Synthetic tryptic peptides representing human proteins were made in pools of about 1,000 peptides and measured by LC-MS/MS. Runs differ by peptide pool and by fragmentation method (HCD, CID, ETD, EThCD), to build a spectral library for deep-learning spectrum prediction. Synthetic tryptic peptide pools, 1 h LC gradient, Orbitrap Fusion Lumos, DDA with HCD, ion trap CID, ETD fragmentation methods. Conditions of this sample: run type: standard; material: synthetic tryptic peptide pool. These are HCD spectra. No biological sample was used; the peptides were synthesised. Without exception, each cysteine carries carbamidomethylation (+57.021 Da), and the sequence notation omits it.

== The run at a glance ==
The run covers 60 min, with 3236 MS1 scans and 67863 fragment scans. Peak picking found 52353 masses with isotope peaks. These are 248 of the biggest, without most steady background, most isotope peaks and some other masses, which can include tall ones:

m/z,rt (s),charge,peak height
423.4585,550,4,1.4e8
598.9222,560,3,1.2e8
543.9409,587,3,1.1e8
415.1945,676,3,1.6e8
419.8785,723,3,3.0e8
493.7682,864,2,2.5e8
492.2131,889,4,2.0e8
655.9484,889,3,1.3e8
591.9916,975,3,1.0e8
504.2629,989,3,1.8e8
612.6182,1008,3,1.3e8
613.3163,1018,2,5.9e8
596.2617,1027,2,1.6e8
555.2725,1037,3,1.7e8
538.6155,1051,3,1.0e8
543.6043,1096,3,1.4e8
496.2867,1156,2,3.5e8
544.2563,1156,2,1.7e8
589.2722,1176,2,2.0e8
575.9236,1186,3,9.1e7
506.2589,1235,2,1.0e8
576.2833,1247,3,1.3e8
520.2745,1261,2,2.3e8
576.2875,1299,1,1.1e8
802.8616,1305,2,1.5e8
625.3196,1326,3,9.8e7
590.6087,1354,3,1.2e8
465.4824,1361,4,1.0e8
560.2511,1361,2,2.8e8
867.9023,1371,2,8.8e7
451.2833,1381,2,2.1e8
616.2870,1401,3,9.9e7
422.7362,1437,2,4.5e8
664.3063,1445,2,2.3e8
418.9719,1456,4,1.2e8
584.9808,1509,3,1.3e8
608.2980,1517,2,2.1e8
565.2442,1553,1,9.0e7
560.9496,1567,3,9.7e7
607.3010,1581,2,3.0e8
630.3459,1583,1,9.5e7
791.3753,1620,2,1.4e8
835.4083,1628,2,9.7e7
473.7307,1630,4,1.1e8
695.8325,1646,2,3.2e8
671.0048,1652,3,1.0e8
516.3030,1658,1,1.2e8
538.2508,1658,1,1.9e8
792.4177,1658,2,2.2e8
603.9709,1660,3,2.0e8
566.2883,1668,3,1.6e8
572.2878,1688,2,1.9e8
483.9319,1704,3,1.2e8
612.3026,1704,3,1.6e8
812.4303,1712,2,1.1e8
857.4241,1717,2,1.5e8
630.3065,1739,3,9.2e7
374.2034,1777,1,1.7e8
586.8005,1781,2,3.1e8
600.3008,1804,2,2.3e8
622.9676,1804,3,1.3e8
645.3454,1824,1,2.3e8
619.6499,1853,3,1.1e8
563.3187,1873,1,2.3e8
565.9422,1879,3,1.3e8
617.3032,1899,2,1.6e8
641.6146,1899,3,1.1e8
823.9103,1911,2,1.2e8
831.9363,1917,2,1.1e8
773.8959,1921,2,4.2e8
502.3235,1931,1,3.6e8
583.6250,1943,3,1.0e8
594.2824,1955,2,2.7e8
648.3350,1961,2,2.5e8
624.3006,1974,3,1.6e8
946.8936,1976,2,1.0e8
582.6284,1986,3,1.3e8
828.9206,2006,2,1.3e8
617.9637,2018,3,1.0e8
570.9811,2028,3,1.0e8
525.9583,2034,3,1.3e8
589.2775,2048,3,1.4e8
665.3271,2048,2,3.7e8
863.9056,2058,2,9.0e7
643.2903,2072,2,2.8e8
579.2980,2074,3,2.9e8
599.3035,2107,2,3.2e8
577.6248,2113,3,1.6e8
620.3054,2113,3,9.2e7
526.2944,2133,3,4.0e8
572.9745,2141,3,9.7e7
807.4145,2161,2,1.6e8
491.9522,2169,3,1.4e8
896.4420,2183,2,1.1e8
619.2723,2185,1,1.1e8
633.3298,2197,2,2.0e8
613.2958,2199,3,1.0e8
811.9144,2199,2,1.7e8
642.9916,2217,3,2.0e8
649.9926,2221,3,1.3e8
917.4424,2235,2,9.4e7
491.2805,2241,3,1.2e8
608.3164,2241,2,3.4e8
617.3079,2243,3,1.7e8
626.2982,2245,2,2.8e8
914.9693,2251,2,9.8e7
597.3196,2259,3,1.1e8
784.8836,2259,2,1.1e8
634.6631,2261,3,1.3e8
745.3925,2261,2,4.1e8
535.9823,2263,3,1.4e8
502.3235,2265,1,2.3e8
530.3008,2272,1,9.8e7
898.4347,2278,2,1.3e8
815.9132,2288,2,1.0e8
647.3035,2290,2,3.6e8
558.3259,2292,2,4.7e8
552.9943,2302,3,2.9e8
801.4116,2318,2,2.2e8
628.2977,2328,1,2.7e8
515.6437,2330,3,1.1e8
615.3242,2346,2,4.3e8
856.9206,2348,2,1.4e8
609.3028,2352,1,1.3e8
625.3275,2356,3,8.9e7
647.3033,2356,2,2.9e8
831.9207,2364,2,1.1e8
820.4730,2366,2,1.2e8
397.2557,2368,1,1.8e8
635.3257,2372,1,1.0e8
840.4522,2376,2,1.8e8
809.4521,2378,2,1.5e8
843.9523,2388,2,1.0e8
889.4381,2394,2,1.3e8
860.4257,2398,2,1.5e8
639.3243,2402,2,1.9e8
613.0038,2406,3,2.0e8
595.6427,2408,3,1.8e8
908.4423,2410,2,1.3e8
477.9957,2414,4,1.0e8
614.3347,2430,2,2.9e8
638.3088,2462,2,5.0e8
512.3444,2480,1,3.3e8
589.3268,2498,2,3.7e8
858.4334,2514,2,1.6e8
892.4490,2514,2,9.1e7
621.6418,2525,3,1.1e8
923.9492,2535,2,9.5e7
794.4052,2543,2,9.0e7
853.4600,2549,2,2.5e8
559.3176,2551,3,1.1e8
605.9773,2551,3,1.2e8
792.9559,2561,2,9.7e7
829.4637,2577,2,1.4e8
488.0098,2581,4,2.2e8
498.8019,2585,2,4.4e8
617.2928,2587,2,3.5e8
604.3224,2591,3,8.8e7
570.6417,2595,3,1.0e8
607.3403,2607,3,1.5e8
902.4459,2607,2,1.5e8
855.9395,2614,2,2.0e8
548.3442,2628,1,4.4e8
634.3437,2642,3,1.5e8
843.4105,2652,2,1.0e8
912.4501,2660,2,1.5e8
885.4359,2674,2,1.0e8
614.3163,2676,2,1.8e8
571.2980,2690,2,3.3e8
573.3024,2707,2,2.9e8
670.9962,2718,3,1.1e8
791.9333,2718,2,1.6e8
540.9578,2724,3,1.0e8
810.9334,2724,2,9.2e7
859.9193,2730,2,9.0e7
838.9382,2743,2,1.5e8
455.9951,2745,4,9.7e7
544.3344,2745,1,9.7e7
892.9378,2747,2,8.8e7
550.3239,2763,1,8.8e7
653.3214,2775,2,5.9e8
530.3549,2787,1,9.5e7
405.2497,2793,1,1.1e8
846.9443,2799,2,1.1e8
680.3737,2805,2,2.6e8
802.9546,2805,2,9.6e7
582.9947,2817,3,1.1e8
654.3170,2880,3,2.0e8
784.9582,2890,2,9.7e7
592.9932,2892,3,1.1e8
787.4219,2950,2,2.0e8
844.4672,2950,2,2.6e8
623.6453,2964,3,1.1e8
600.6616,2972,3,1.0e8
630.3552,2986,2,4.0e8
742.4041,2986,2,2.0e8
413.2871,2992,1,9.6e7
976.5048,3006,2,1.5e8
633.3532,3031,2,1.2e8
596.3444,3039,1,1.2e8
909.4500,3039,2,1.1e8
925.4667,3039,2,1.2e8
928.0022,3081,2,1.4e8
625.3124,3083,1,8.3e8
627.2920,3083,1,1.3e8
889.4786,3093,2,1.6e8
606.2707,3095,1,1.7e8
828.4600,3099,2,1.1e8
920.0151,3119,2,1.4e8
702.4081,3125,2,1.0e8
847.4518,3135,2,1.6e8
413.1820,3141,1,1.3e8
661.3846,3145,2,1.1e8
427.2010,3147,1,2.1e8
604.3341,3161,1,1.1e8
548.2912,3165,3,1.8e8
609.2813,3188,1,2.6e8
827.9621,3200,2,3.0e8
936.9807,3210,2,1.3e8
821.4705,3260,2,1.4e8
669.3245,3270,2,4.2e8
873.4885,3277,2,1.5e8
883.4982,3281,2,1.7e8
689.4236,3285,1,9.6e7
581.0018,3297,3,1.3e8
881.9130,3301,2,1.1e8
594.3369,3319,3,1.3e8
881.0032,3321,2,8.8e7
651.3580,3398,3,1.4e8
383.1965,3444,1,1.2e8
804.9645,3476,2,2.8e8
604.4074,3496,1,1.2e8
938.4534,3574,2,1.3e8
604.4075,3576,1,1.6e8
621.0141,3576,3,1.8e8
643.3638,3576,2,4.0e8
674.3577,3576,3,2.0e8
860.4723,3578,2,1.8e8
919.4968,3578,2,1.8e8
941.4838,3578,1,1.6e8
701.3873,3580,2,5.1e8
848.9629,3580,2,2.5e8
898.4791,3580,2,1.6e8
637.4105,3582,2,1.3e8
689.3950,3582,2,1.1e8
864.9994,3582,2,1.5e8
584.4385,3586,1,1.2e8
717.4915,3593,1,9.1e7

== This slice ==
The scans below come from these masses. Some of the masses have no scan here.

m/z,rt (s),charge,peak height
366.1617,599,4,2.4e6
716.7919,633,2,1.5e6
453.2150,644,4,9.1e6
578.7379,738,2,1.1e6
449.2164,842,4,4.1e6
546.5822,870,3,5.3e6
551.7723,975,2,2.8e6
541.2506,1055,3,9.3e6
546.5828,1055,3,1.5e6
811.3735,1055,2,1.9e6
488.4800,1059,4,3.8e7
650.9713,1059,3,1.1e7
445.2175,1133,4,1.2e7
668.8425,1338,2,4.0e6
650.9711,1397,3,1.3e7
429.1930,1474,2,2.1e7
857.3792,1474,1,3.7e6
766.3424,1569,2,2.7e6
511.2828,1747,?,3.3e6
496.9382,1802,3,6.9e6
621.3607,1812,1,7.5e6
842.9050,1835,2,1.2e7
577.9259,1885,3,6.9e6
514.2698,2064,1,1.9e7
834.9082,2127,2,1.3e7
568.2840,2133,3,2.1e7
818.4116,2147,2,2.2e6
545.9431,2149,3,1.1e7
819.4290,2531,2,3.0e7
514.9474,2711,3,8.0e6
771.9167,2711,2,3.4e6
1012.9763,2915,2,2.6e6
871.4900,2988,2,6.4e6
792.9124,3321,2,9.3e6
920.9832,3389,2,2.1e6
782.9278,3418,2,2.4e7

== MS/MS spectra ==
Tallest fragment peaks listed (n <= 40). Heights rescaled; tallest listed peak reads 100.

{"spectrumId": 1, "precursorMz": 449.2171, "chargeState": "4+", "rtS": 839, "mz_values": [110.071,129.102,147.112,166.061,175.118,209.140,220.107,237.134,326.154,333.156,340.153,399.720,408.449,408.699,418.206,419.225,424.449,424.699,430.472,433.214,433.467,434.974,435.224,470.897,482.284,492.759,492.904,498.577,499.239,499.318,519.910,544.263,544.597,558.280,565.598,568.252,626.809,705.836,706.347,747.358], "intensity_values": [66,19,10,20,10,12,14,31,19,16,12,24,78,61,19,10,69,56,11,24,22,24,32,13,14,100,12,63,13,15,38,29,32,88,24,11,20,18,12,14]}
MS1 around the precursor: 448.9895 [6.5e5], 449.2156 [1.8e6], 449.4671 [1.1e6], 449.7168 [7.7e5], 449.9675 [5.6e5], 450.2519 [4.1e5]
Peak assignments: 175.118: y1 +R, 399.720: y7^2+, 492.759: y8^2+ +W, 558.280: y9^2+ +M, 626.809: y10^2+ +H, 418.206: y10^3+, 705.836: y12^2+ +GT, 470.897: y12^3+, 519.910: y13^3+ +M(ox), 565.598: y14^3+ +H, 424.449: y14^4+, 237.134: b2 +VH, 340.153: b6^2+, 482.284: y4-NH3, 209.140: a2, 433.214: parent-CH4SO^4+, 110.071: imm. H, 424.699: y14^4+ M+1, 433.467: parent-CH4SO^4+ M+1, 706.347: y12^2+ M+1
Possible identities:
#1 VHM(ox)GTHMWNNAPARR [0.99]

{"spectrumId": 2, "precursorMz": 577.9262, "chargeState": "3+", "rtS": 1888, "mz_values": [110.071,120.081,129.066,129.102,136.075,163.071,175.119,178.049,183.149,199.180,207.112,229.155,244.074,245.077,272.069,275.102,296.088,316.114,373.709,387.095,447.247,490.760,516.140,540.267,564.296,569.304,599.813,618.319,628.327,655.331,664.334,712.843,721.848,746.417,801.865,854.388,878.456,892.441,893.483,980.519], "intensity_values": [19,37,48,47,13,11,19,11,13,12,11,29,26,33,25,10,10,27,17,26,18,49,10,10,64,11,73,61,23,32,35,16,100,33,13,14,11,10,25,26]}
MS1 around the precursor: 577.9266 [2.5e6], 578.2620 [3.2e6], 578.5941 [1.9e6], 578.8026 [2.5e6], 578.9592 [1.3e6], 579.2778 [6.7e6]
Peak assignments: 175.119: y1 +R, 618.319: y5, 746.417: y6 +K, 373.709: y6^2+, 893.483: y7 +F, 447.247: y7^2+, 980.519: y8 +S, 490.760: y8^2+, 564.296: y9^2+ +F, 599.813: y10^2+ +A, 664.334: y11^2+ +E, 721.848: y12^2+ +D, 801.865: y13^2+ +C, 655.331: y11-H2O^2+, 712.843: y12-H2O^2+, 272.069: b2-H2O, 387.095: b3-H2O, 516.140: b4-H2O, 245.077: int(DE), 316.114: int(DEA), 120.081: imm. F
Possible identities:
#1 ECDEAFSFKSNLER [0.99]

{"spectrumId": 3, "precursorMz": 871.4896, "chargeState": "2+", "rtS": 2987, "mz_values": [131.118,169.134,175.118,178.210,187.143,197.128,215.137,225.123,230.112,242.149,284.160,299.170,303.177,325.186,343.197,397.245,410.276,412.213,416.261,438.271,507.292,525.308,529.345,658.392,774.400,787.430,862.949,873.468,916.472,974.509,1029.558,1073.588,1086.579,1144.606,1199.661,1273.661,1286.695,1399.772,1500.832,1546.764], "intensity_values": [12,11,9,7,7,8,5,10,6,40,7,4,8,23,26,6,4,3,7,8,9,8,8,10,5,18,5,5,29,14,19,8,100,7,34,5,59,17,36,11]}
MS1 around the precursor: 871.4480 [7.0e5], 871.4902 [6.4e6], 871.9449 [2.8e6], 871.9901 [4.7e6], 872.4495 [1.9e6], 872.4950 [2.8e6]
Peak assignments: 175.118: y1 +R, 303.177: y2 +Q, 416.261: y3 +L, 529.345: y4 +L, 658.392: y5 +E, 787.430: y6 +E, 916.472: y7 +E, 1029.558: y8 +L, 1086.579: y9 +G, 1199.661: y10 +L, 1286.695: y11 +S, 1399.772: y12 +L, 1500.832: y13 +T, 242.149: b2 +LQ, 343.197: b3 +T, 225.123: b2-NH3, 325.186: b3-H2O, 438.271: b4-H2O, 525.308: b5-H2O, 187.143: int(TL-CO), 197.128: int(TL-H2O), 215.137: int(TL), 230.112: int(QT)
Possible identities:
#1 LQTLSLGLEEELLQR [0.99]

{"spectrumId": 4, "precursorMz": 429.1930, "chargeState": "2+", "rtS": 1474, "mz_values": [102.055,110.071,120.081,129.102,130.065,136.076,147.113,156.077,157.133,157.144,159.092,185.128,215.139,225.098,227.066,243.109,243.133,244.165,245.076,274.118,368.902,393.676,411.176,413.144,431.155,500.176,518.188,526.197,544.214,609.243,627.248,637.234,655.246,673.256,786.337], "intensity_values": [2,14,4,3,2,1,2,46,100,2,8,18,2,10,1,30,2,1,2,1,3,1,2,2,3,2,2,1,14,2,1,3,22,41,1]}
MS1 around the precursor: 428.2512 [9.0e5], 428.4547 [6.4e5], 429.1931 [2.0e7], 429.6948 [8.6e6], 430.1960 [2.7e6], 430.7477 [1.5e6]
Peak assignments: 156.077: y1 +H, 243.109: y2 +S, 544.214: y4 +DW, 673.256: y5 +E, 786.337: y6 +I, 393.676: y6^2+, 185.128: b2 +AI, 225.098: y2-H2O, 411.176: y3-H2O, 526.197: y4-H2O, 655.246: y5-H2O, 157.133: a2, 215.139: int(IE-CO), 227.066: int(ED-H2O), 243.133: int(IE), 245.076: int(ED), 274.118: int(WS), 413.144: int(EDW-H2O), 431.155: int(EDW), 518.188: int(EDWS), 102.055: imm. E, 110.071: imm. H, 159.092: imm. W
Possible identities:
#1 AIEDWSH [0.99]

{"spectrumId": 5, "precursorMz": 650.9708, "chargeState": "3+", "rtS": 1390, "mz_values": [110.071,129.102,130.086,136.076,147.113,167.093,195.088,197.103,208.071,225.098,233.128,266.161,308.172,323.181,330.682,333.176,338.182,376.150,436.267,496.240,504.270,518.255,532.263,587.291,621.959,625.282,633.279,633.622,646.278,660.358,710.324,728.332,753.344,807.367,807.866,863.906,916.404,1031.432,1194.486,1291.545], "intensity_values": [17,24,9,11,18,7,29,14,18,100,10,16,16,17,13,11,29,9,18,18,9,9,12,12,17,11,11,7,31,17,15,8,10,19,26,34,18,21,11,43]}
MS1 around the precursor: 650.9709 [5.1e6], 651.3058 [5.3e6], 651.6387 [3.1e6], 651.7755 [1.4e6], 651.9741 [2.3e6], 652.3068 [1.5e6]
Peak assignments: 147.113: y1 +K, 333.176: y3 +GE, 167.093: y3^2+, 496.240: y4 +Y, 625.282: y5 +E, 753.344: y6 +Q, 916.404: y7 +Y, 1031.432: y8 +D, 1194.486: y9 +Y, 1291.545: y10 +P, 646.278: y10^2+, 710.324: y11^2+ +K, 807.367: y13^2+ +GH, 863.906: y14^2+ +L, 621.959: y15^3+ +H, 225.098: b2 +SH, 338.182: b3 +L, 532.263: b5 +GH, 660.358: b6 +K, 330.682: b6^2+, 518.255: b9^2+ +PYD, 728.332: b12^2+ +YQE, 129.102: y1-H2O, 130.086: y1-NH3, 197.103: a2, 504.270: a5, 195.088: int(GH), 266.161: int(HK), 308.172: int(HLG), 323.181: int(GHK), 376.150: int(PYD), 436.267: int(LGHK), 110.071: imm. H, 136.076: imm. Y, 807.866: y13^2+ M+1
Possible identities:
#1 SHLGHKPYDYQEYGEK [0.99]

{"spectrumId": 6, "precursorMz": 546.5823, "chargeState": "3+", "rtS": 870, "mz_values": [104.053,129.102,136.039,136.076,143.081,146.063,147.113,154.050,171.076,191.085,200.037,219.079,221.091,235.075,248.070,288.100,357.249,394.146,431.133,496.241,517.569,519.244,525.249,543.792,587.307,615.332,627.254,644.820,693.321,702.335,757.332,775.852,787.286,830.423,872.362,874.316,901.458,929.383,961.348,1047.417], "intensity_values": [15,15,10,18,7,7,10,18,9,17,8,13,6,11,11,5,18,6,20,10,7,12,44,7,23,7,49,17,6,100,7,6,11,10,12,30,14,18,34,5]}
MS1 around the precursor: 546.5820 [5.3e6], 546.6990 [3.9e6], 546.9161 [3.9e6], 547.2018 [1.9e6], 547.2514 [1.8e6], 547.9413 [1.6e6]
Peak assignments: 147.113: y1 +K, 357.249: y3 +PL, 615.332: y5 +EE, 830.423: y7 +SQ, 901.458: y8 +A, 543.792: y10^2+ +GK, 587.307: y11^2+ +S, 644.820: y12^2+ +D, 702.335: y13^2+ +D, 775.852: y14^2+ +M(ox), 517.569: y14^3+, 235.075: b2 +SM(ox), 129.102: y1-H2O, 171.076: b2-CH4SO, 525.249: parent-CH4SO^3+, 104.053: imm. M
Possible identities:
#1 SM(ox)DDSGKASQEEPLK [0.99]

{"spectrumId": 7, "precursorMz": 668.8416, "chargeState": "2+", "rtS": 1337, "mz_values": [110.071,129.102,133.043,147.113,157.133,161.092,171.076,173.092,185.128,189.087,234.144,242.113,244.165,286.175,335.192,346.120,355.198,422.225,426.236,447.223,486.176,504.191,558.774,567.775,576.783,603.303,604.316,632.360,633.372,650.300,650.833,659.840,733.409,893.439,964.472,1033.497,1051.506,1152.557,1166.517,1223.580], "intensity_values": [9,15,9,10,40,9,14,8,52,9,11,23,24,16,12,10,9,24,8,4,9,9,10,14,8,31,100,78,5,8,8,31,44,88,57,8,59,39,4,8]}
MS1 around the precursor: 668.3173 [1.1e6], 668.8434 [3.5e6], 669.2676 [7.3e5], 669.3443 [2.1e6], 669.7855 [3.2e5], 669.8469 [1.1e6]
Peak assignments: 147.113: y1 +K, 234.144: y2 +S, 335.192: y3 +T, 422.225: y4 +S, 632.360: y6 +PI, 733.409: y7 +T, 893.439: y8 +C, 447.223: y8^2+, 964.472: y9 +A, 1051.506: y10 +S, 1152.557: y11 +T, 576.783: y11^2+, 185.128: b2 +LA, 286.175: b3 +T, 129.102: y1-H2O, 1033.497: y10-H2O, 567.775: y11-H2O^2+, 355.198: b4-H2O, 426.236: b5-H2O, 157.133: a2, 659.840: parent-H2O^2+, 161.092: int(TS-CO), 171.076: int(TS-H2O), 173.092: int(AT), 189.087: int(TS), 133.043: imm. C(cam), 633.372: y6 M+1
Possible identities:
#1 LATSACTPISTSK [0.99]

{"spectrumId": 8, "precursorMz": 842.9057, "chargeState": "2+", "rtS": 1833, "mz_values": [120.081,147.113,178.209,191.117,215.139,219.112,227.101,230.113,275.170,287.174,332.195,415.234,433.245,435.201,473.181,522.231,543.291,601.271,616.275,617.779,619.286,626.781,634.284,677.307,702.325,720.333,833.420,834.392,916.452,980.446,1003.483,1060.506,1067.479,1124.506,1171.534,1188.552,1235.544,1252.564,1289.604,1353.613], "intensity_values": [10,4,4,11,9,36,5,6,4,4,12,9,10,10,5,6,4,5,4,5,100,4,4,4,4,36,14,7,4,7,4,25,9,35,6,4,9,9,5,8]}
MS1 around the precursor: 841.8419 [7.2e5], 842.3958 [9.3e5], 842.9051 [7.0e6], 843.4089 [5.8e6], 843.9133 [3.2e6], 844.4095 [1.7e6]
Peak assignments: 147.113: y1 +K, 275.170: y2 +Q, 435.201: y3 +C, 522.231: y4 +S, 619.286: y5 +P, 720.333: y6 +T, 833.420: y7 +I, 980.446: y8 +M(ox), 1067.479: y9 +S, 1124.506: y10 +G, 1252.564: y11 +Q, 626.781: y11^2+, 1353.613: y12 +T, 677.307: y12^2+, 219.112: b2 +FA, 332.195: b3 +L, 433.245: b4 +T, 601.271: y5-H2O, 702.325: y6-H2O, 916.452: y8-CH4SO, 1003.483: y9-CH4SO, 1060.506: y10-CH4SO, 1188.552: y11-CH4SO, 1235.544: y11-NH3, 617.779: y11-H2O^2+, 1289.604: y12-CH4SO, 415.234: b4-H2O, 543.291: b5-H2O, 191.117: a2, 834.392: parent-NH3^2+, 215.139: int(LT), 230.113: int(TQ), 473.181: int(PSCQ), 120.081: imm. F
Possible identities:
#1 FALTQGSM(ox)ITPSCQK [0.99]

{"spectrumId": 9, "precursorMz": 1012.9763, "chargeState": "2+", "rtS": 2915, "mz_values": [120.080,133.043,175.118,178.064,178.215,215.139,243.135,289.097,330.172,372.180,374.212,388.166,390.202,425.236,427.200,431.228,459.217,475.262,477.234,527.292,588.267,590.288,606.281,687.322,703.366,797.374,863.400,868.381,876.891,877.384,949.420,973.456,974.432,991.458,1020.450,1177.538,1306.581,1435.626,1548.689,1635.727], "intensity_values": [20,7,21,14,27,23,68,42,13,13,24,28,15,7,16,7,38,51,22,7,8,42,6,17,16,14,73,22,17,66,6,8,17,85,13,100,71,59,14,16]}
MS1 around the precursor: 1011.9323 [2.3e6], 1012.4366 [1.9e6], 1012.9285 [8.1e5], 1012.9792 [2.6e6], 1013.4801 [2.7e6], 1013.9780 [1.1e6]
Peak assignments: 175.118: y1 +R, 374.212: y3 +AQ, 475.262: y4 +T, 590.288: y5 +D, 703.366: y6 +L, 863.400: y7 +C, 991.458: y8 +Q, 1177.538: y9 +W, 1306.581: y10 +E, 1548.689: y12 +LE, 1635.727: y13 +S, 243.135: b2 +IE, 390.202: b3 +F, 477.234: b4 +S, 973.456: y8-H2O, 974.432: y8-NH3, 459.217: b4-H2O, 215.139: a2, 289.097: int(QC), 372.180: int(LEE), 120.080: imm. F, 133.043: imm. C(cam)
Possible identities:
#1 IEFSLEEWQCLDTAQR [0.99]

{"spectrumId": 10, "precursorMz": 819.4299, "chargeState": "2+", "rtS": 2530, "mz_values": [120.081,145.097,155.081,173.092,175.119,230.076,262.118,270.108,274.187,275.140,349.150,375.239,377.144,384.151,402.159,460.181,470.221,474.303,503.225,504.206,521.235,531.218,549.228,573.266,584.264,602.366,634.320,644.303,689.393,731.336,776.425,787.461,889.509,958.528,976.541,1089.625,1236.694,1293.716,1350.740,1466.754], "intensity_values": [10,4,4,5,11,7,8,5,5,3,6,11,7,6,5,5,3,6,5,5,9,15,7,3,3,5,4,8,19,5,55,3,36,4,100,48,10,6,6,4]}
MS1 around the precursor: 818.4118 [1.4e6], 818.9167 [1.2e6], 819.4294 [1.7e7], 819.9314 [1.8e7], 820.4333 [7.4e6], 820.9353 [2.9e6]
Peak assignments: 175.119: y1 +R, 274.187: y2 +V, 375.239: y3 +T, 474.303: y4 +V, 602.366: y5 +Q, 689.393: y6 +S, 776.425: y7 +S, 889.509: y8 +L, 976.541: y9 +S, 1089.625: y10 +L, 1236.694: y11 +F, 1293.716: y12 +G, 1350.740: y13 +G, 173.092: b2 +AT, 402.159: b5 +DGG, 549.228: b6 +F, 958.528: y9-H2O, 155.081: b2-H2O, 270.108: b3-H2O, 384.151: b5-H2O, 531.218: b6-H2O, 644.303: b7-H2O, 731.336: b8-H2O, 145.097: a2, 521.235: a6, 230.076: int(DGG), 262.118: int(GGF), 377.144: int(DGGF), 120.081: imm. F
Possible identities:
#1 ATDGGFLSLSSQVTVR [0.99]

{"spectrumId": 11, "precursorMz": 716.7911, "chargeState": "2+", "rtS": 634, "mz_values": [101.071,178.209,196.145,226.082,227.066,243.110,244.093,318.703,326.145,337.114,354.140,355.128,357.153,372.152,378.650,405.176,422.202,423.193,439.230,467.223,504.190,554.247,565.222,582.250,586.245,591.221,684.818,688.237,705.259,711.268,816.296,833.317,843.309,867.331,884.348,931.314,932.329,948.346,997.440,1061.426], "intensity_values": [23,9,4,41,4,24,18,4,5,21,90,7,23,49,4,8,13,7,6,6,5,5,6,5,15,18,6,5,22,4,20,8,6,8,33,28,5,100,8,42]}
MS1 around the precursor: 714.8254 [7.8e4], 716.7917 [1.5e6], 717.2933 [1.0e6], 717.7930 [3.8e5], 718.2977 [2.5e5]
Peak assignments: 357.153: y3 +HNS, 504.190: y4 +M(ox), 591.221: y5 +S, 705.259: y6 +N, 833.317: y7 +Q, 948.346: y8 +D, 1061.426: y9 +I, 244.093: b2 +EN, 372.152: b3 +Q, 688.237: y6-NH3, 816.296: y7-NH3, 884.348: y8-CH4SO, 931.314: y8-NH3, 997.440: y9-CH4SO, 586.245: y10-H2O^2+, 226.082: b2-H2O, 227.066: b2-NH3, 354.140: b3-H2O, 355.128: b3-NH3, 467.223: b4-H2O, 582.250: b5-H2O, 243.110: int(NQ), 101.071: imm. Q, 932.329: y8-NH3 M+1
Possible identities:
#1 ENQIDQNSM(ox)HNS [0.99]

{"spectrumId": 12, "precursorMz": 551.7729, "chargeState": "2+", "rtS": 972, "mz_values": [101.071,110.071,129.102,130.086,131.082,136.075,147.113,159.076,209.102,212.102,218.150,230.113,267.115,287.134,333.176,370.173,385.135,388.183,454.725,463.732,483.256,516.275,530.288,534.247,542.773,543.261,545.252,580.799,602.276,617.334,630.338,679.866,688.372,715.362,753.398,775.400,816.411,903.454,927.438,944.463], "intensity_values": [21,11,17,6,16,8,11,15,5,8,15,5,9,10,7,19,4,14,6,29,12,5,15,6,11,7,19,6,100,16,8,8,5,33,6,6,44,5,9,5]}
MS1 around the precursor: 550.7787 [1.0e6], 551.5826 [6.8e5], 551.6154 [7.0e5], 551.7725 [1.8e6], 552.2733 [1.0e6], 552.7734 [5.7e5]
Peak assignments: 147.113: y1 +K, 218.150: y2 +A, 333.176: y3 +D, 545.252: y5 +PD, 602.276: y6 +G, 715.362: y7 +I, 816.411: y8 +T, 944.463: y9 +Q, 159.076: b2 +SA, 287.134: b3 +Q, 388.183: b4 +T, 129.102: y1-H2O, 130.086: y1-NH3, 927.438: y9-NH3, 463.732: y9-H2O^2+, 370.173: b4-H2O, 483.256: b5-H2O, 131.082: a2, 542.773: parent-H2O^2+, 543.261: parent-NH3^2+, 212.102: int(QT-H2O), 230.113: int(QT), 385.135: int(GPDD), 101.071: imm. Q
Possible identities:
#1 SAQTIGPDDAK [0.99]

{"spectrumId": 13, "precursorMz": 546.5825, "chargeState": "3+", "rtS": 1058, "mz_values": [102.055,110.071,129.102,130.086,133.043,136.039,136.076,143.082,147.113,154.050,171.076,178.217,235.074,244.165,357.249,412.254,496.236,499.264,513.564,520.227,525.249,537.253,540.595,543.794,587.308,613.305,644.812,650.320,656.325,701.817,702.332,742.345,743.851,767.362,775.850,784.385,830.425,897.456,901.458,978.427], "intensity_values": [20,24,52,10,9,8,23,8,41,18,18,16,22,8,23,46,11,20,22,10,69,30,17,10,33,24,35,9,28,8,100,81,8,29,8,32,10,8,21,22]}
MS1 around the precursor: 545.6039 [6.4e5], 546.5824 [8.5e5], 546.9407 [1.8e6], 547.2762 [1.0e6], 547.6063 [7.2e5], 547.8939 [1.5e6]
Same precursor as scan 6, but 3 min later. The peaks in common include scan 6's y3, y7, y8, y10^2+, y11^2+, y12^2+, y13^2+ and y14^2+.
Peak assignments: 147.113: y1 +K, 357.249: y3 +PL, 830.425: y7, 901.458: y8 +A, 543.794: y10^2+ +GK, 587.308: y11^2+ +S, 644.812: y12^2+ +D, 702.332: y13^2+ +D, 775.850: y14^2+ +M(ox), 235.074: b2 +SM(ox), 129.102: y1-H2O, 130.086: y1-NH3, 743.851: y14-CH4SO^2+, 171.076: b2-CH4SO, 525.249: parent-CH4SO^3+, 102.055: imm. E
Possible identities:
#1 SM(ox)DDSGKASQEEPLK [0.99]

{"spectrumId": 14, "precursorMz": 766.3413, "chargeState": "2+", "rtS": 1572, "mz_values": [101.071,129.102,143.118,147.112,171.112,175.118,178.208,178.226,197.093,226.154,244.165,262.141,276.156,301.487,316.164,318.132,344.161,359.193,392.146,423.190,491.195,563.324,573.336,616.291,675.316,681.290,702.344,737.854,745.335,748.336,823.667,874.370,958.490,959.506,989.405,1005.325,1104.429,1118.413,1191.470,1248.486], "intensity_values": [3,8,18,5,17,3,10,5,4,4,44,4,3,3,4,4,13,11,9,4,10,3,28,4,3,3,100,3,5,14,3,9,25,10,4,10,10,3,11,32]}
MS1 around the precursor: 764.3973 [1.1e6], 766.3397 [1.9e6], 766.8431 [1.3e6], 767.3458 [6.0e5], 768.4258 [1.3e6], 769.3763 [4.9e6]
Peak assignments: 147.112: y1 +K, 244.165: y2 +P, 359.193: y3 +D, 616.291: y5 +QE, 745.335: y6 +E, 874.370: y7 +E, 989.405: y8 +D, 1104.429: y9 +D, 1191.470: y10 +S, 1248.486: y11 +G, 681.290: y12^2+ +L, 171.112: b2 +GL, 129.102: y1-H2O, 226.154: y2-H2O, 143.118: a2, 101.071: imm. Q
Possible identities:
#1 GLLGSDDEEQEDPK [0.99]

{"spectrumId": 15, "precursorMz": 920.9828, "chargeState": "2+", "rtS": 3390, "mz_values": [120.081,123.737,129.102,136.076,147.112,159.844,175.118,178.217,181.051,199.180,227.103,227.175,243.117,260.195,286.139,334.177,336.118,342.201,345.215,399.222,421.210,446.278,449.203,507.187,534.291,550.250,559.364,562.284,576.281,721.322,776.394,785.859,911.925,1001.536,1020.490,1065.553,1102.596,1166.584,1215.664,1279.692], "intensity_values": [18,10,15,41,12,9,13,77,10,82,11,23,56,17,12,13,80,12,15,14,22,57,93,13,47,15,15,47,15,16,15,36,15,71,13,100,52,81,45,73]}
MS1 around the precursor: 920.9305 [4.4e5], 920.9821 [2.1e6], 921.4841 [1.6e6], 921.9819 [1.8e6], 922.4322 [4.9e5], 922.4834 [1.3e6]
Peak assignments: 147.112: y1 +K, 260.195: y2 +L, 446.278: y3 +W, 559.364: y4 +I, 1065.553: y8, 1166.584: y9 +T, 227.175: b2 +II, 342.201: b3 +D, 399.222: b4 +G, 562.284: b5 +Y, 1020.490: b9, 129.102: y1-H2O, 1001.536: y8-CH4SO, 1102.596: y9-CH4SO, 1215.664: y10-CH4SO, 199.180: a2, 534.291: a5, 286.139: int(IDG), 334.177: int(GYI), 336.118: int(DGY), 449.203: int(IDGY), 507.187: int(PM(ox)DF), 120.081: imm. F, 136.076: imm. Y
Possible identities:
#1 IIDGYITPM(ox)DFIWLK [0.99]

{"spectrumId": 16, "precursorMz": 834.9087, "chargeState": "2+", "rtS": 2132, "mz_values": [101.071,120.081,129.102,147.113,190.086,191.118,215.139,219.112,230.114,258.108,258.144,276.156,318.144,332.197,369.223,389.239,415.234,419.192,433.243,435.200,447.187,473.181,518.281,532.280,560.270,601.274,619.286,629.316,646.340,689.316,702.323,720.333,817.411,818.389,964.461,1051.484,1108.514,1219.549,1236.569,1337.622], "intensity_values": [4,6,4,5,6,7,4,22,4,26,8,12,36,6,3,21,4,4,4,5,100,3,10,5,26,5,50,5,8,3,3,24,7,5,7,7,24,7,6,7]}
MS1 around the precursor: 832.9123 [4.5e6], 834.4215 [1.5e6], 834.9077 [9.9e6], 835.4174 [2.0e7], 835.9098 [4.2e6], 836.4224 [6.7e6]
Relative to scan 8, this peptide measures about 15.99 Da lighter. Recurring here: scan 8's b2, b3, b4, y1, y3, y5 and y6. Shifted by that mass: scan 8's y8 to 964.461, y9 to 1051.484, y10 to 1108.514, y11 to 1236.569, y12 to 1337.622.
Peak assignments: 147.113: y1 +K, 435.200: y3 +CQ, 619.286: y5 +PS, 720.333: y6 +T, 964.461: y8 +MI, 1051.484: y9 +S, 1108.514: y10 +G, 1236.569: y11 +Q, 1337.622: y12 +T, 219.112: b2 +FA, 332.197: b3 +L, 433.243: b4 +T, 129.102: y1-H2O, 258.144: y2-NH3, 702.323: y6-H2O, 1219.549: y11-NH3, 415.234: b4-H2O, 818.389: b8-H2O, 191.118: a2, 215.139: int(LT), 230.114: int(TQ), 473.181: int(PSCQ), 101.071: imm. Q, 120.081: imm. F
Possible identities:
#1 FALTQGSMITPSCQK [0.99]

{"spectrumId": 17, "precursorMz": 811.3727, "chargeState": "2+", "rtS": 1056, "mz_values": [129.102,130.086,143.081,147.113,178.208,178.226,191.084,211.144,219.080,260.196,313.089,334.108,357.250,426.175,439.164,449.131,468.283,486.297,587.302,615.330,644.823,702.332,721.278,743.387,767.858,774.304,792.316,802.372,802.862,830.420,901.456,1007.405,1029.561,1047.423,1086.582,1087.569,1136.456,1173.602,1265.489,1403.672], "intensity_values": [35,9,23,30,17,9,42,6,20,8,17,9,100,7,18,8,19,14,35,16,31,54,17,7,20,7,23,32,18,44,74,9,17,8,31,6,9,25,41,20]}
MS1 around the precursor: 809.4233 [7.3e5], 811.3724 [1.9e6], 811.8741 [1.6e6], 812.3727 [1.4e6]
Against scan 6, this peptide measures about 15.99 Da lighter. The peaks in common include scan 6's y1, y3, y5, y7, y8, y11^2+, y12^2+ and y13^2+. Shifted by that mass, divided by the ion's charge: that scan's b2 to 219.080, y14^2+ to 767.858.
Peak assignments: 147.113: y1 +K, 260.196: y2 +L, 357.250: y3 +P, 486.297: y4 +E, 615.330: y5 +E, 743.387: y6 +Q, 830.420: y7 +S, 901.456: y8 +A, 1029.561: y9 +K, 1086.582: y10 +G, 1173.602: y11 +S, 587.302: y11^2+, 644.823: y12^2+ +D, 1403.672: y13 +D, 702.332: y13^2+, 767.858: y14^2+ +M, 219.080: b2 +SM, 334.108: b3 +D, 449.131: b4 +D, 721.278: b7 +SGK, 792.316: b8 +A, 1007.405: b10 +SQ, 1136.456: b11 +E, 1265.489: b12 +E, 129.102: y1-H2O, 130.086: y1-NH3, 468.283: y4-H2O, 774.304: b8-H2O, 191.084: a2, 802.372: parent-H2O^2+, 802.862: parent-NH3^2+, 211.144: int(PL), 1087.569: y10 M+1
Possible identities:
#1 SMDDSGKASQEEPLK [0.99]

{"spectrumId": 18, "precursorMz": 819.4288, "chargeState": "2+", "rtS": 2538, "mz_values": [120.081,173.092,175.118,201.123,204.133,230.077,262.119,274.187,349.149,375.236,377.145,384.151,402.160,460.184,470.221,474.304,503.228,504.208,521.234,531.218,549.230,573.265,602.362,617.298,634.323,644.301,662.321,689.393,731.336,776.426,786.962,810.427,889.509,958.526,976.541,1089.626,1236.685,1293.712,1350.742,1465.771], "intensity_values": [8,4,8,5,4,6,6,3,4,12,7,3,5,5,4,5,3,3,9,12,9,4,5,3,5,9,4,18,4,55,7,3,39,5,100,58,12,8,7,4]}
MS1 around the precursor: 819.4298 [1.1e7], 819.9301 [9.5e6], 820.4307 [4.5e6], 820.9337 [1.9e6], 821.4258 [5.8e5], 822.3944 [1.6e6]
The same precursor as scan 10 and at about the same time. The peaks in common include that scan's y6, y7, y8, y9, y10, y11, y12 and y13.
Peak assignments: 175.118: y1 +R, 274.187: y2 +V, 375.236: y3 +T, 474.304: y4 +V, 602.362: y5 +Q, 689.393: y6 +S, 776.426: y7 +S, 889.509: y8 +L, 976.541: y9 +S, 1089.626: y10 +L, 1236.685: y11 +F, 1293.712: y12 +G, 1350.742: y13 +G, 1465.771: y14 +D, 173.092: b2 +AT, 402.160: b5 +DGG, 549.230: b6 +F, 662.321: b7 +L, 958.526: y9-H2O, 384.151: b5-H2O, 531.218: b6-H2O, 644.301: b7-H2O, 731.336: b8-H2O, 521.234: a6, 634.323: a7, 810.427: parent-H2O^2+, 201.123: int(LS), 230.077: int(DGG), 262.119: int(GGF), 377.145: int(DGGF), 120.081: imm. F
Possible identities:
#1 ATDGGFLSLSSQVTVR [0.99]

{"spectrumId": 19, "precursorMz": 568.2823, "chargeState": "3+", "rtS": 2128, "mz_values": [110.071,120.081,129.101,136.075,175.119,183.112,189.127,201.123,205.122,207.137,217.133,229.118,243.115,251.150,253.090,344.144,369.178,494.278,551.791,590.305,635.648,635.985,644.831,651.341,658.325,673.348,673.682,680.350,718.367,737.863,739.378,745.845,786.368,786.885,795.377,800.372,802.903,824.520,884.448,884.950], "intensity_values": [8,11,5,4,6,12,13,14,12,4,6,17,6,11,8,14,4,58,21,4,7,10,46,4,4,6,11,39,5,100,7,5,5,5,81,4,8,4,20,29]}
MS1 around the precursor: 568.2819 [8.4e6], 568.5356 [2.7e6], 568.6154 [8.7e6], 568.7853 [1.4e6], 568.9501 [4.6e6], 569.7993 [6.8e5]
Peak assignments: 175.119: y1 +R, 590.305: y5, 718.367: y7 +GA, 494.278: y9^2+ +LR, 551.791: y10^2+ +D, 644.831: y11^2+ +W, 680.350: y12^2+ +A, 737.863: y13^2+ +D, 795.377: y14^2+ +D, 229.118: b2 +LD, 344.144: b3 +D, 786.368: y14-H2O^2+, 201.123: a2
Possible identities:
#1 LDDAWDLRGAGVVCR [0.99]

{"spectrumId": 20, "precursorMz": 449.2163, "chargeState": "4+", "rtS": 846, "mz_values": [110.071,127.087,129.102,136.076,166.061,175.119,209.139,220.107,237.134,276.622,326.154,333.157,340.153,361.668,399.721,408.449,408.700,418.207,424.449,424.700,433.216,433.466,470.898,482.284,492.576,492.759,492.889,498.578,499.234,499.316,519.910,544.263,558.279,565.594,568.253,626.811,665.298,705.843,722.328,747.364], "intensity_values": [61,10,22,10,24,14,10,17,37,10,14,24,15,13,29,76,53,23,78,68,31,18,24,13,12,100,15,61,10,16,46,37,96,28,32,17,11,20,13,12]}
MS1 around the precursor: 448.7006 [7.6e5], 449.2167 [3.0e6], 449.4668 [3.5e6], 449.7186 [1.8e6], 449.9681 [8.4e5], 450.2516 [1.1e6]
The same precursor as scan 1 and at about the same time. Recurring here: that scan's y9^2+, y10^2+, y10^3+, y12^2+, y12^3+, y13^3+, y14^3+ and y14^4+.
Peak assignments: 175.119: y1 +R, 399.721: y7^2+, 492.759: y8^2+ +W, 558.279: y9^2+ +M, 626.811: y10^2+ +H, 418.207: y10^3+, 705.843: y12^2+ +GT, 470.898: y12^3+, 519.910: y13^3+ +M(ox), 565.594: y14^3+ +H, 424.449: y14^4+, 237.134: b2 +VH, 340.153: b6^2+, 482.284: y4-NH3, 209.139: a2, 433.216: parent-CH4SO^4+, 110.071: imm. H, 424.700: y14^4+ M+1, 433.466: parent-CH4SO^4+ M+1
Possible identities:
#1 VHM(ox)GTHMWNNAPARR [0.99]

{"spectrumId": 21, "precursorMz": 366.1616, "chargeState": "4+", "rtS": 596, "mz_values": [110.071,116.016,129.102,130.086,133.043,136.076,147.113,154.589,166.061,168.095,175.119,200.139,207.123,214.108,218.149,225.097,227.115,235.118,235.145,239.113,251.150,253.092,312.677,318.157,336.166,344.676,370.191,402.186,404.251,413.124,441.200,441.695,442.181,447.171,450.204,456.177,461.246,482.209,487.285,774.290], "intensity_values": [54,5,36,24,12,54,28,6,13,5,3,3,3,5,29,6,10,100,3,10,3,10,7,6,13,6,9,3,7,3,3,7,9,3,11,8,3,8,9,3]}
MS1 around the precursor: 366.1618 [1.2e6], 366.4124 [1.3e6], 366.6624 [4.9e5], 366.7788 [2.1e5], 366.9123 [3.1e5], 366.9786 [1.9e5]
Peak assignments: 147.113: y1 +K, 218.149: y2 +A, 404.251: y4 +SV, 344.676: y6^2+ +HM(ox), 402.186: y7^2+ +D, 482.209: y8^2+ +C, 235.118: b2 +PH, 336.166: b3 +T, 774.290: b6 +YCD, 456.177: b7^2+ +H, 129.102: y1-H2O, 130.086: y1-NH3, 200.139: y2-H2O, 487.285: y5-CH4SO, 312.677: y6-CH4SO^2+, 370.191: y7-CH4SO^2+, 450.204: y8-CH4SO^2+, 318.157: b3-H2O, 447.171: b7-H2O^2+, 207.123: a2, 225.097: int(DH-CO), 239.113: int(HT), 253.092: int(DH), 413.124: int(CDH), 110.071: imm. H, 133.043: imm. C(cam), 136.076: imm. Y
Possible identities:
#1 PHTYCDHM(ox)SVAK [0.99]

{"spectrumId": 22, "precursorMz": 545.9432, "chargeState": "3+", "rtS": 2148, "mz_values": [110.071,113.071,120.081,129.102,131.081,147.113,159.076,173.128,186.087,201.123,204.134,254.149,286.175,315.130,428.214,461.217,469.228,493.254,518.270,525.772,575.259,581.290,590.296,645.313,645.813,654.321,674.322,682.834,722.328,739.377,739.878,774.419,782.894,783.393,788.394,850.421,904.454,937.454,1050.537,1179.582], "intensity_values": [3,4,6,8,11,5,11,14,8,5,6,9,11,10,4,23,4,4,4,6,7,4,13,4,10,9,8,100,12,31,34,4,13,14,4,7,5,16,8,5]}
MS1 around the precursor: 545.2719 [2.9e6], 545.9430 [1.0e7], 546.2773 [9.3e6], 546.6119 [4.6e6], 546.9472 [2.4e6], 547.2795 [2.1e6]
Peak assignments: 147.113: y1 +K, 204.134: y2 +G, 461.217: y4 +PC, 575.259: y5 +N, 722.328: y6 +F, 850.421: y7 +K, 937.454: y8 +S, 469.228: y8^2+, 1050.537: y9 +L, 525.772: y9^2+, 1179.582: y10 +E, 590.296: y10^2+, 654.321: y11^2+ +Q, 682.834: y12^2+ +G, 739.377: y13^2+ +I, 493.254: y13^3+, 782.894: y14^2+ +S, 159.076: b2 +AS, 129.102: y1-H2O, 581.290: y10-H2O^2+, 645.313: y11-H2O^2+, 645.813: y11-NH3^2+, 674.322: y12-NH3^2+, 254.149: b3-H2O, 131.081: a2, 173.128: int(SI-CO), 186.087: int(GQ), 201.123: int(SI), 315.130: int(GQE), 428.214: int(IGQE), 120.081: imm. F, 739.878: y13^2+ M+1, 783.393: y14^2+ M+1
Possible identities:
#1 ASIGQELSKFNPCGK [0.99]

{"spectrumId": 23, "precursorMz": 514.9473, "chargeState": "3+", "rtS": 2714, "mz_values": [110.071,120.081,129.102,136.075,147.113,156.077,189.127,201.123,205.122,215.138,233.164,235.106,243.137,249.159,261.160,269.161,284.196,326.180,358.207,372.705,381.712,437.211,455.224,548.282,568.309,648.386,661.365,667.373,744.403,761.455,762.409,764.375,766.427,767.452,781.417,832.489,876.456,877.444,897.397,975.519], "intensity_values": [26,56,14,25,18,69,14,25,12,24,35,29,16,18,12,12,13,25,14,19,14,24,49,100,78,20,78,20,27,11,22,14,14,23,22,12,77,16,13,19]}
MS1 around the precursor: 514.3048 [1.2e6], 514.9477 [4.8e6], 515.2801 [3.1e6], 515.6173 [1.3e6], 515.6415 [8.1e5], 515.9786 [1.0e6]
Peak assignments: 156.077: y1 +H, 269.161: y2 +I, 326.180: y3 +G, 455.224: y4 +E, 568.309: y5 +L, 667.373: y6 +V, 781.417: y7 +N, 548.282: b4, 661.365: b5 +I, 762.409: b6 +T, 381.712: b6^2+, 876.456: b7 +N, 975.519: b8 +V, 437.211: y4-H2O, 744.403: b6-H2O, 372.705: b6-H2O^2+, 215.138: int(IT), 243.137: int(LE), 110.071: imm. H, 136.075: imm. Y, 877.444: b7 M+1
Possible identities:
#1 RIYDITNVLEGIH [0.99]

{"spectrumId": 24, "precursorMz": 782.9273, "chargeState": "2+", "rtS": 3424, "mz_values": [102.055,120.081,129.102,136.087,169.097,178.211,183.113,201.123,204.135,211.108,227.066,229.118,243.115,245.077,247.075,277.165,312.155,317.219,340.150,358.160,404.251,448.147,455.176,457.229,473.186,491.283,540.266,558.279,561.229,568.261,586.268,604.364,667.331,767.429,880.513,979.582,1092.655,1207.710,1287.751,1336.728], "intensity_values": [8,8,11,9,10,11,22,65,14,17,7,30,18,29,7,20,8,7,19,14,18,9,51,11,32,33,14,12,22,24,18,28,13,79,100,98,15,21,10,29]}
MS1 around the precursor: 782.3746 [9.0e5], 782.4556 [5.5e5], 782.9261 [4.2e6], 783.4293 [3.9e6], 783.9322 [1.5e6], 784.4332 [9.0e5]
Peak assignments: no ion series assigned
Possible identities: unknown

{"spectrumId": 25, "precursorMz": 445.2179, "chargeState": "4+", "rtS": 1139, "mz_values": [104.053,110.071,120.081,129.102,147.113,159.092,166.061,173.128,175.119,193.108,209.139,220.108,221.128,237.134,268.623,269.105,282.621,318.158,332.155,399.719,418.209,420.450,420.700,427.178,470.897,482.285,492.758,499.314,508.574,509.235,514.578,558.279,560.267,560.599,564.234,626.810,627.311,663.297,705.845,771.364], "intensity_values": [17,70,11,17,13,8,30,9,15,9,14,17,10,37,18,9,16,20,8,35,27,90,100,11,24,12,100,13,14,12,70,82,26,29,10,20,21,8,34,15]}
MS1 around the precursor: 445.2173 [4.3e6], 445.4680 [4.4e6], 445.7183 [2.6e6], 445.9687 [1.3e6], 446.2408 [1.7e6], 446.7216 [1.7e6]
Compared with scan 20, this peptide measures about 15.99 Da lighter. The peaks in common include that scan's y1, y7^2+, y8^2+, y9^2+, y10^2+, y10^3+, y12^2+ and y12^3+. Moved by the same mass, divided by the ion's charge: scan 20's b6^2+ to 332.155, y13^3+ to 514.578, y14^3+ to 560.267, y14^4+ to 420.450.
Peak assignments: 175.119: y1 +R, 499.314: y4 +PAR, 399.719: y7^2+ +NNA, 492.758: y8^2+ +W, 558.279: y9^2+ +M, 626.810: y10^2+ +H, 418.209: y10^3+, 705.845: y12^2+ +GT, 470.897: y12^3+, 771.364: y13^2+ +M, 514.578: y13^3+, 560.267: y14^3+ +H, 420.450: y14^4+, 237.134: b2 +VH, 663.297: b6, 332.155: b6^2+, 482.285: y4-NH3, 209.139: a2, 269.105: int(HM), 427.178: int(HMGT), 104.053: imm. M, 110.071: imm. H, 159.092: imm. W, 420.700: y14^4+ M+1, 560.599: y14^3+ M+1, 627.311: y10^2+ M+1
Possible identities:
#1 VHMGTHMWNNAPARR [0.99]

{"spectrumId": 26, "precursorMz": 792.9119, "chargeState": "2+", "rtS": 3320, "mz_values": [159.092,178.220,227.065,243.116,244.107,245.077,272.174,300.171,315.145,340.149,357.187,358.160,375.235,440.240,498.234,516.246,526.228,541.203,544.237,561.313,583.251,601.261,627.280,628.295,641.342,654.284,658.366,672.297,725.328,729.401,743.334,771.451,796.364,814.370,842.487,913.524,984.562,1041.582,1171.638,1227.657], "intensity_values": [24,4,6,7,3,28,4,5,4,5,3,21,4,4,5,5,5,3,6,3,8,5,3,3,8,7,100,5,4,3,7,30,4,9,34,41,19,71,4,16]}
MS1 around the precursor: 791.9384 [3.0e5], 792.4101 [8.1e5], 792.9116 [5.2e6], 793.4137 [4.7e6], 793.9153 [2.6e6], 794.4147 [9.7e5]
Peak assignments: 375.235: y3 +RSL, 561.313: y4 +W, 658.366: y5 +P, 771.451: y6 +L, 842.487: y7 +A, 913.524: y8 +A, 984.562: y9 +A, 1041.582: y10 +G, 1227.657: y11 +W, 245.077: b2 +ED, 358.160: b3 +L, 544.237: b4 +W, 601.261: b5 +G, 672.297: b6 +A, 743.334: b7 +A, 814.370: b8 +A, 641.342: y5-NH3, 227.065: b2-H2O, 340.149: b3-H2O, 526.228: b4-H2O, 583.251: b5-H2O, 654.284: b6-H2O, 725.328: b7-H2O, 796.364: b8-H2O, 516.246: a4, 244.107: int(WG), 272.174: int(LW-CO), 300.171: int(LW), 315.145: int(WGA), 357.187: int(LWG), 440.240: int(PWR), 159.092: imm. W
Possible identities:
#1 EDLWGAAALPWRSL [0.99]

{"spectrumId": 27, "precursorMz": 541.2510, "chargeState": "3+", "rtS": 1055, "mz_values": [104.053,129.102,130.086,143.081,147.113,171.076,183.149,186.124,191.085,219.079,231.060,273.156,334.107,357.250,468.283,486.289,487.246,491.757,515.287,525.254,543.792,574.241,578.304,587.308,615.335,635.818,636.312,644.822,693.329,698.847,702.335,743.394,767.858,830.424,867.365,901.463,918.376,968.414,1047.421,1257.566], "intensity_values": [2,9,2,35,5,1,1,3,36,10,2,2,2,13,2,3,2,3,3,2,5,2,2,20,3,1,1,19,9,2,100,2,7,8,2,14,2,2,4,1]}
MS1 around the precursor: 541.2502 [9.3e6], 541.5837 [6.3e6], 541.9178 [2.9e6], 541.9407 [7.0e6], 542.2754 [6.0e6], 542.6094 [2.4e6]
The same neutral mass as scan 17, in a different charge state and at about the same time. The peaks in common include that scan's y5, y6, y7, y8, y11^2+, y12^2+, y13^2+ and y14^2+.
Peak assignments: 147.113: y1 +K, 357.250: y3 +PL, 486.289: y4 +E, 615.335: y5 +E, 743.394: y6 +Q, 830.424: y7 +S, 901.463: y8 +A, 515.287: y9^2+ +K, 543.792: y10^2+ +G, 587.308: y11^2+ +S, 644.822: y12^2+ +D, 702.335: y13^2+ +D, 767.858: y14^2+ +M, 219.079: b2 +SM, 334.107: b3 +D, 129.102: y1-H2O, 130.086: y1-NH3, 468.283: y4-H2O, 578.304: y11-H2O^2+, 635.818: y12-H2O^2+, 636.312: y12-NH3^2+, 693.329: y13-H2O^2+, 191.085: a2, 186.124: int(GK), 231.060: int(DD), 273.156: int(SGK), 104.053: imm. M
Possible identities:
#1 SMDDSGKASQEEPLK [0.99]

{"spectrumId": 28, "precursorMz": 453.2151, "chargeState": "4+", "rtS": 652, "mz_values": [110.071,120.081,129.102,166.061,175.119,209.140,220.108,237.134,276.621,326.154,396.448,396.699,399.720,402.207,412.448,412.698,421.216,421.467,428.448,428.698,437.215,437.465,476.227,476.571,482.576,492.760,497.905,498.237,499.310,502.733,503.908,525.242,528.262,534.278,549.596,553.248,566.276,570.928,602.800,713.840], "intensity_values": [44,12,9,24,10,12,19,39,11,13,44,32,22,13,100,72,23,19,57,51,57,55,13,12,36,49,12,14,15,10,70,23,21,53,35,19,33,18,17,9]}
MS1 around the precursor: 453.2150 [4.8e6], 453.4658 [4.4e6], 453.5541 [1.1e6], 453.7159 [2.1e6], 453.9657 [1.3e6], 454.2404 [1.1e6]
Compared with scan 1, this peptide measures about 15.99 Da heavier. Shared peaks include scan 1's b2, y1, y7^2+ and y8^2+. Shifted by that mass, divided by the ion's charge: scan 1's y9^2+ to 566.276, y12^2+ to 713.840, y12^3+ to 476.227, y13^3+ to 525.242, y14^3+ to 570.928.
Peak assignments: 175.119: y1 +R, 499.310: y4 +PAR, 399.720: y7^2+ +NNA, 492.760: y8^2+ +W, 566.276: y9^2+ +M(ox), 713.840: y12^2+ +GTH, 476.227: y12^3+, 525.242: y13^3+ +M(ox), 570.928: y14^3+ +H, 428.448: y14^4+, 237.134: b2 +VH, 534.278: y9-CH4SO^2+, 209.140: a2, 437.215: parent-CH4SO^4+, 110.071: imm. H, 428.698: y14^4+ M+1, 437.465: parent-CH4SO^4+ M+1
Possible identities:
#1 VHM(ox)GTHM(ox)WNNAPARR [0.99]

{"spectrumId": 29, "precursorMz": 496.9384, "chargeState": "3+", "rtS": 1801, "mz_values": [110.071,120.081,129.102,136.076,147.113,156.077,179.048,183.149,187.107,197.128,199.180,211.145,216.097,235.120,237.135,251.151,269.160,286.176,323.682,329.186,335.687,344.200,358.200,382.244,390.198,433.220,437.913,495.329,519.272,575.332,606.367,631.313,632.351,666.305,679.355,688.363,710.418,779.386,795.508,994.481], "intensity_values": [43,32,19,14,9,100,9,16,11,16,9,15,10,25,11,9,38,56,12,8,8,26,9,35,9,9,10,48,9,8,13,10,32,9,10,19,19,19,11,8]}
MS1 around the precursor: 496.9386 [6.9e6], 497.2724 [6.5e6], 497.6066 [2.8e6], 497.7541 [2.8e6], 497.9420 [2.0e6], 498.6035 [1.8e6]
Peak assignments: 156.077: y1 +H, 269.160: y2 +I, 382.244: y3 +L, 495.329: y4 +I, 710.418: y6 +SQ, 688.363: y12^2+, 211.145: b2 +IP, 575.332: b5 +HVQ, 632.351: b6 +G, 779.386: b7 +M(ox), 390.198: b7^2+, 994.481: b9 +SQ, 251.151: y2-H2O, 606.367: y5-NH3, 679.355: y12-H2O^2+, 183.149: a2, 216.097: int(SQ), 235.120: int(PH), 237.135: int(HV), 329.186: int(SQI), 519.272: int(PHVQG), 666.305: int(PHVQGM(ox)), 110.071: imm. H
Possible identities:
#1 IPHVQGM(ox)SQILIH [0.99]

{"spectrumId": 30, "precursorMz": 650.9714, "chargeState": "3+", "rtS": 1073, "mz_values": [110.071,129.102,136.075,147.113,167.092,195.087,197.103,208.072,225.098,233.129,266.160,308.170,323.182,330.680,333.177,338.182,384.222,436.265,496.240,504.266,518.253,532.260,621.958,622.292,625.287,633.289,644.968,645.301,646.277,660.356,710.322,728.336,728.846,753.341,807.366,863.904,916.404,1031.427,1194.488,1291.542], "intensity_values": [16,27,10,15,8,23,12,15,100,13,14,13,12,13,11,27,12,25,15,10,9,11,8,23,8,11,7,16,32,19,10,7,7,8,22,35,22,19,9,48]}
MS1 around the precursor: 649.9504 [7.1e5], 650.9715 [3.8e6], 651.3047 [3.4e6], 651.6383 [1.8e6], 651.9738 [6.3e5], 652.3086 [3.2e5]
Same precursor as scan 5, but 5 min earlier. The peaks in common include that scan's y8, y9, y10, y10^2+, y11^2+, y13^2+, y14^2+ and y15^3+.
Peak assignments: 147.113: y1 +K, 333.177: y3 +GE, 167.092: y3^2+, 496.240: y4 +Y, 625.287: y5 +E, 753.341: y6 +Q, 916.404: y7 +Y, 1031.427: y8 +D, 1194.488: y9 +Y, 1291.542: y10 +P, 646.277: y10^2+, 710.322: y11^2+ +K, 807.366: y13^2+ +GH, 863.904: y14^2+ +L, 621.958: y15^3+ +H, 225.098: b2 +SH, 338.182: b3 +L, 532.260: b5 +GH, 660.356: b6 +K, 330.680: b6^2+, 518.253: b9^2+ +PYD, 728.336: b12^2+ +YQE, 129.102: y1-H2O, 197.103: a2, 504.266: a5, 644.968: parent-H2O^3+, 645.301: parent-NH3^3+, 195.087: int(GH), 266.160: int(HK), 308.170: int(HLG), 323.182: int(GHK), 436.265: int(LGHK), 110.071: imm. H, 136.075: imm. Y, 728.846: b12^2+ M+1
Possible identities:
#1 SHLGHKPYDYQEYGEK [0.99]

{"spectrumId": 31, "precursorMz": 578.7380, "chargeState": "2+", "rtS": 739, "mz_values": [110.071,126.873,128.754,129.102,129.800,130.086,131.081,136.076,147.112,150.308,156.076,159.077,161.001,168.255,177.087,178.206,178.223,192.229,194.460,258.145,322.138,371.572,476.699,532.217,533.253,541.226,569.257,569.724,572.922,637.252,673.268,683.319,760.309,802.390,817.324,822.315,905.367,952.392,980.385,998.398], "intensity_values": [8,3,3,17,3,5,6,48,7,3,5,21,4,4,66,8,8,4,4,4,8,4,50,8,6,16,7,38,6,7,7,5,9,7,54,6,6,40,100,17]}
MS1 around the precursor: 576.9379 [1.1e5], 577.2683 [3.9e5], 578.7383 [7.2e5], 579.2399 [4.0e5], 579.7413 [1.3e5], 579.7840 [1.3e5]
Peak assignments: no ion series assigned
Possible identities: no peptide assigned

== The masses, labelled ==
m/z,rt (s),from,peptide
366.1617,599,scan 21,PHTYCDHM(ox)SVAK
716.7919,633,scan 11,ENQIDQNSM(ox)HNS
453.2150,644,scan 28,VHM(ox)GTHM(ox)WNNAPARR
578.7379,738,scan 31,not assigned
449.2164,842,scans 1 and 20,VHM(ox)GTHMWNNAPARR
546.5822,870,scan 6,SM(ox)DDSGKASQEEPLK
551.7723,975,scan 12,SAQTIGPDDAK
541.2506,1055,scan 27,SMDDSGKASQEEPLK
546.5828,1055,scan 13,SM(ox)DDSGKASQEEPLK
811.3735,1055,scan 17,SMDDSGKASQEEPLK
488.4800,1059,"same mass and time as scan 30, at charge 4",SHLGHKPYDYQEYGEK
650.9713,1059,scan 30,SHLGHKPYDYQEYGEK
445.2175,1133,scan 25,VHMGTHMWNNAPARR
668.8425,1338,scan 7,LATSACTPISTSK
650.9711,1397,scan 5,SHLGHKPYDYQEYGEK
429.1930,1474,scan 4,AIEDWSH
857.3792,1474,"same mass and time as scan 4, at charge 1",AIEDWSH
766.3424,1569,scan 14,GLLGSDDEEQEDPK
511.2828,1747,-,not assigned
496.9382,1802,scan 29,IPHVQGM(ox)SQILIH
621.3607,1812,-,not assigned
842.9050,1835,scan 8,FALTQGSM(ox)ITPSCQK
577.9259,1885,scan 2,ECDEAFSFKSNLER
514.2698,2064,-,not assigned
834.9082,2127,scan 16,FALTQGSMITPSCQK
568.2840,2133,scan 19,LDDAWDLRGAGVVCR
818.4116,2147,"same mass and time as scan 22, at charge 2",ASIGQELSKFNPCGK
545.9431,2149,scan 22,ASIGQELSKFNPCGK
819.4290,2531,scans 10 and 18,ATDGGFLSLSSQVTVR
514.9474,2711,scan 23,RIYDITNVLEGIH
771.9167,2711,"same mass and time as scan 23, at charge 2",RIYDITNVLEGIH
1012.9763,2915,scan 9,IEFSLEEWQCLDTAQR
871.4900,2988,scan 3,LQTLSLGLEEELLQR
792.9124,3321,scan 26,EDLWGAAALPWRSL
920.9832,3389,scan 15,IIDGYITPM(ox)DFIWLK
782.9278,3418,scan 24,not assigned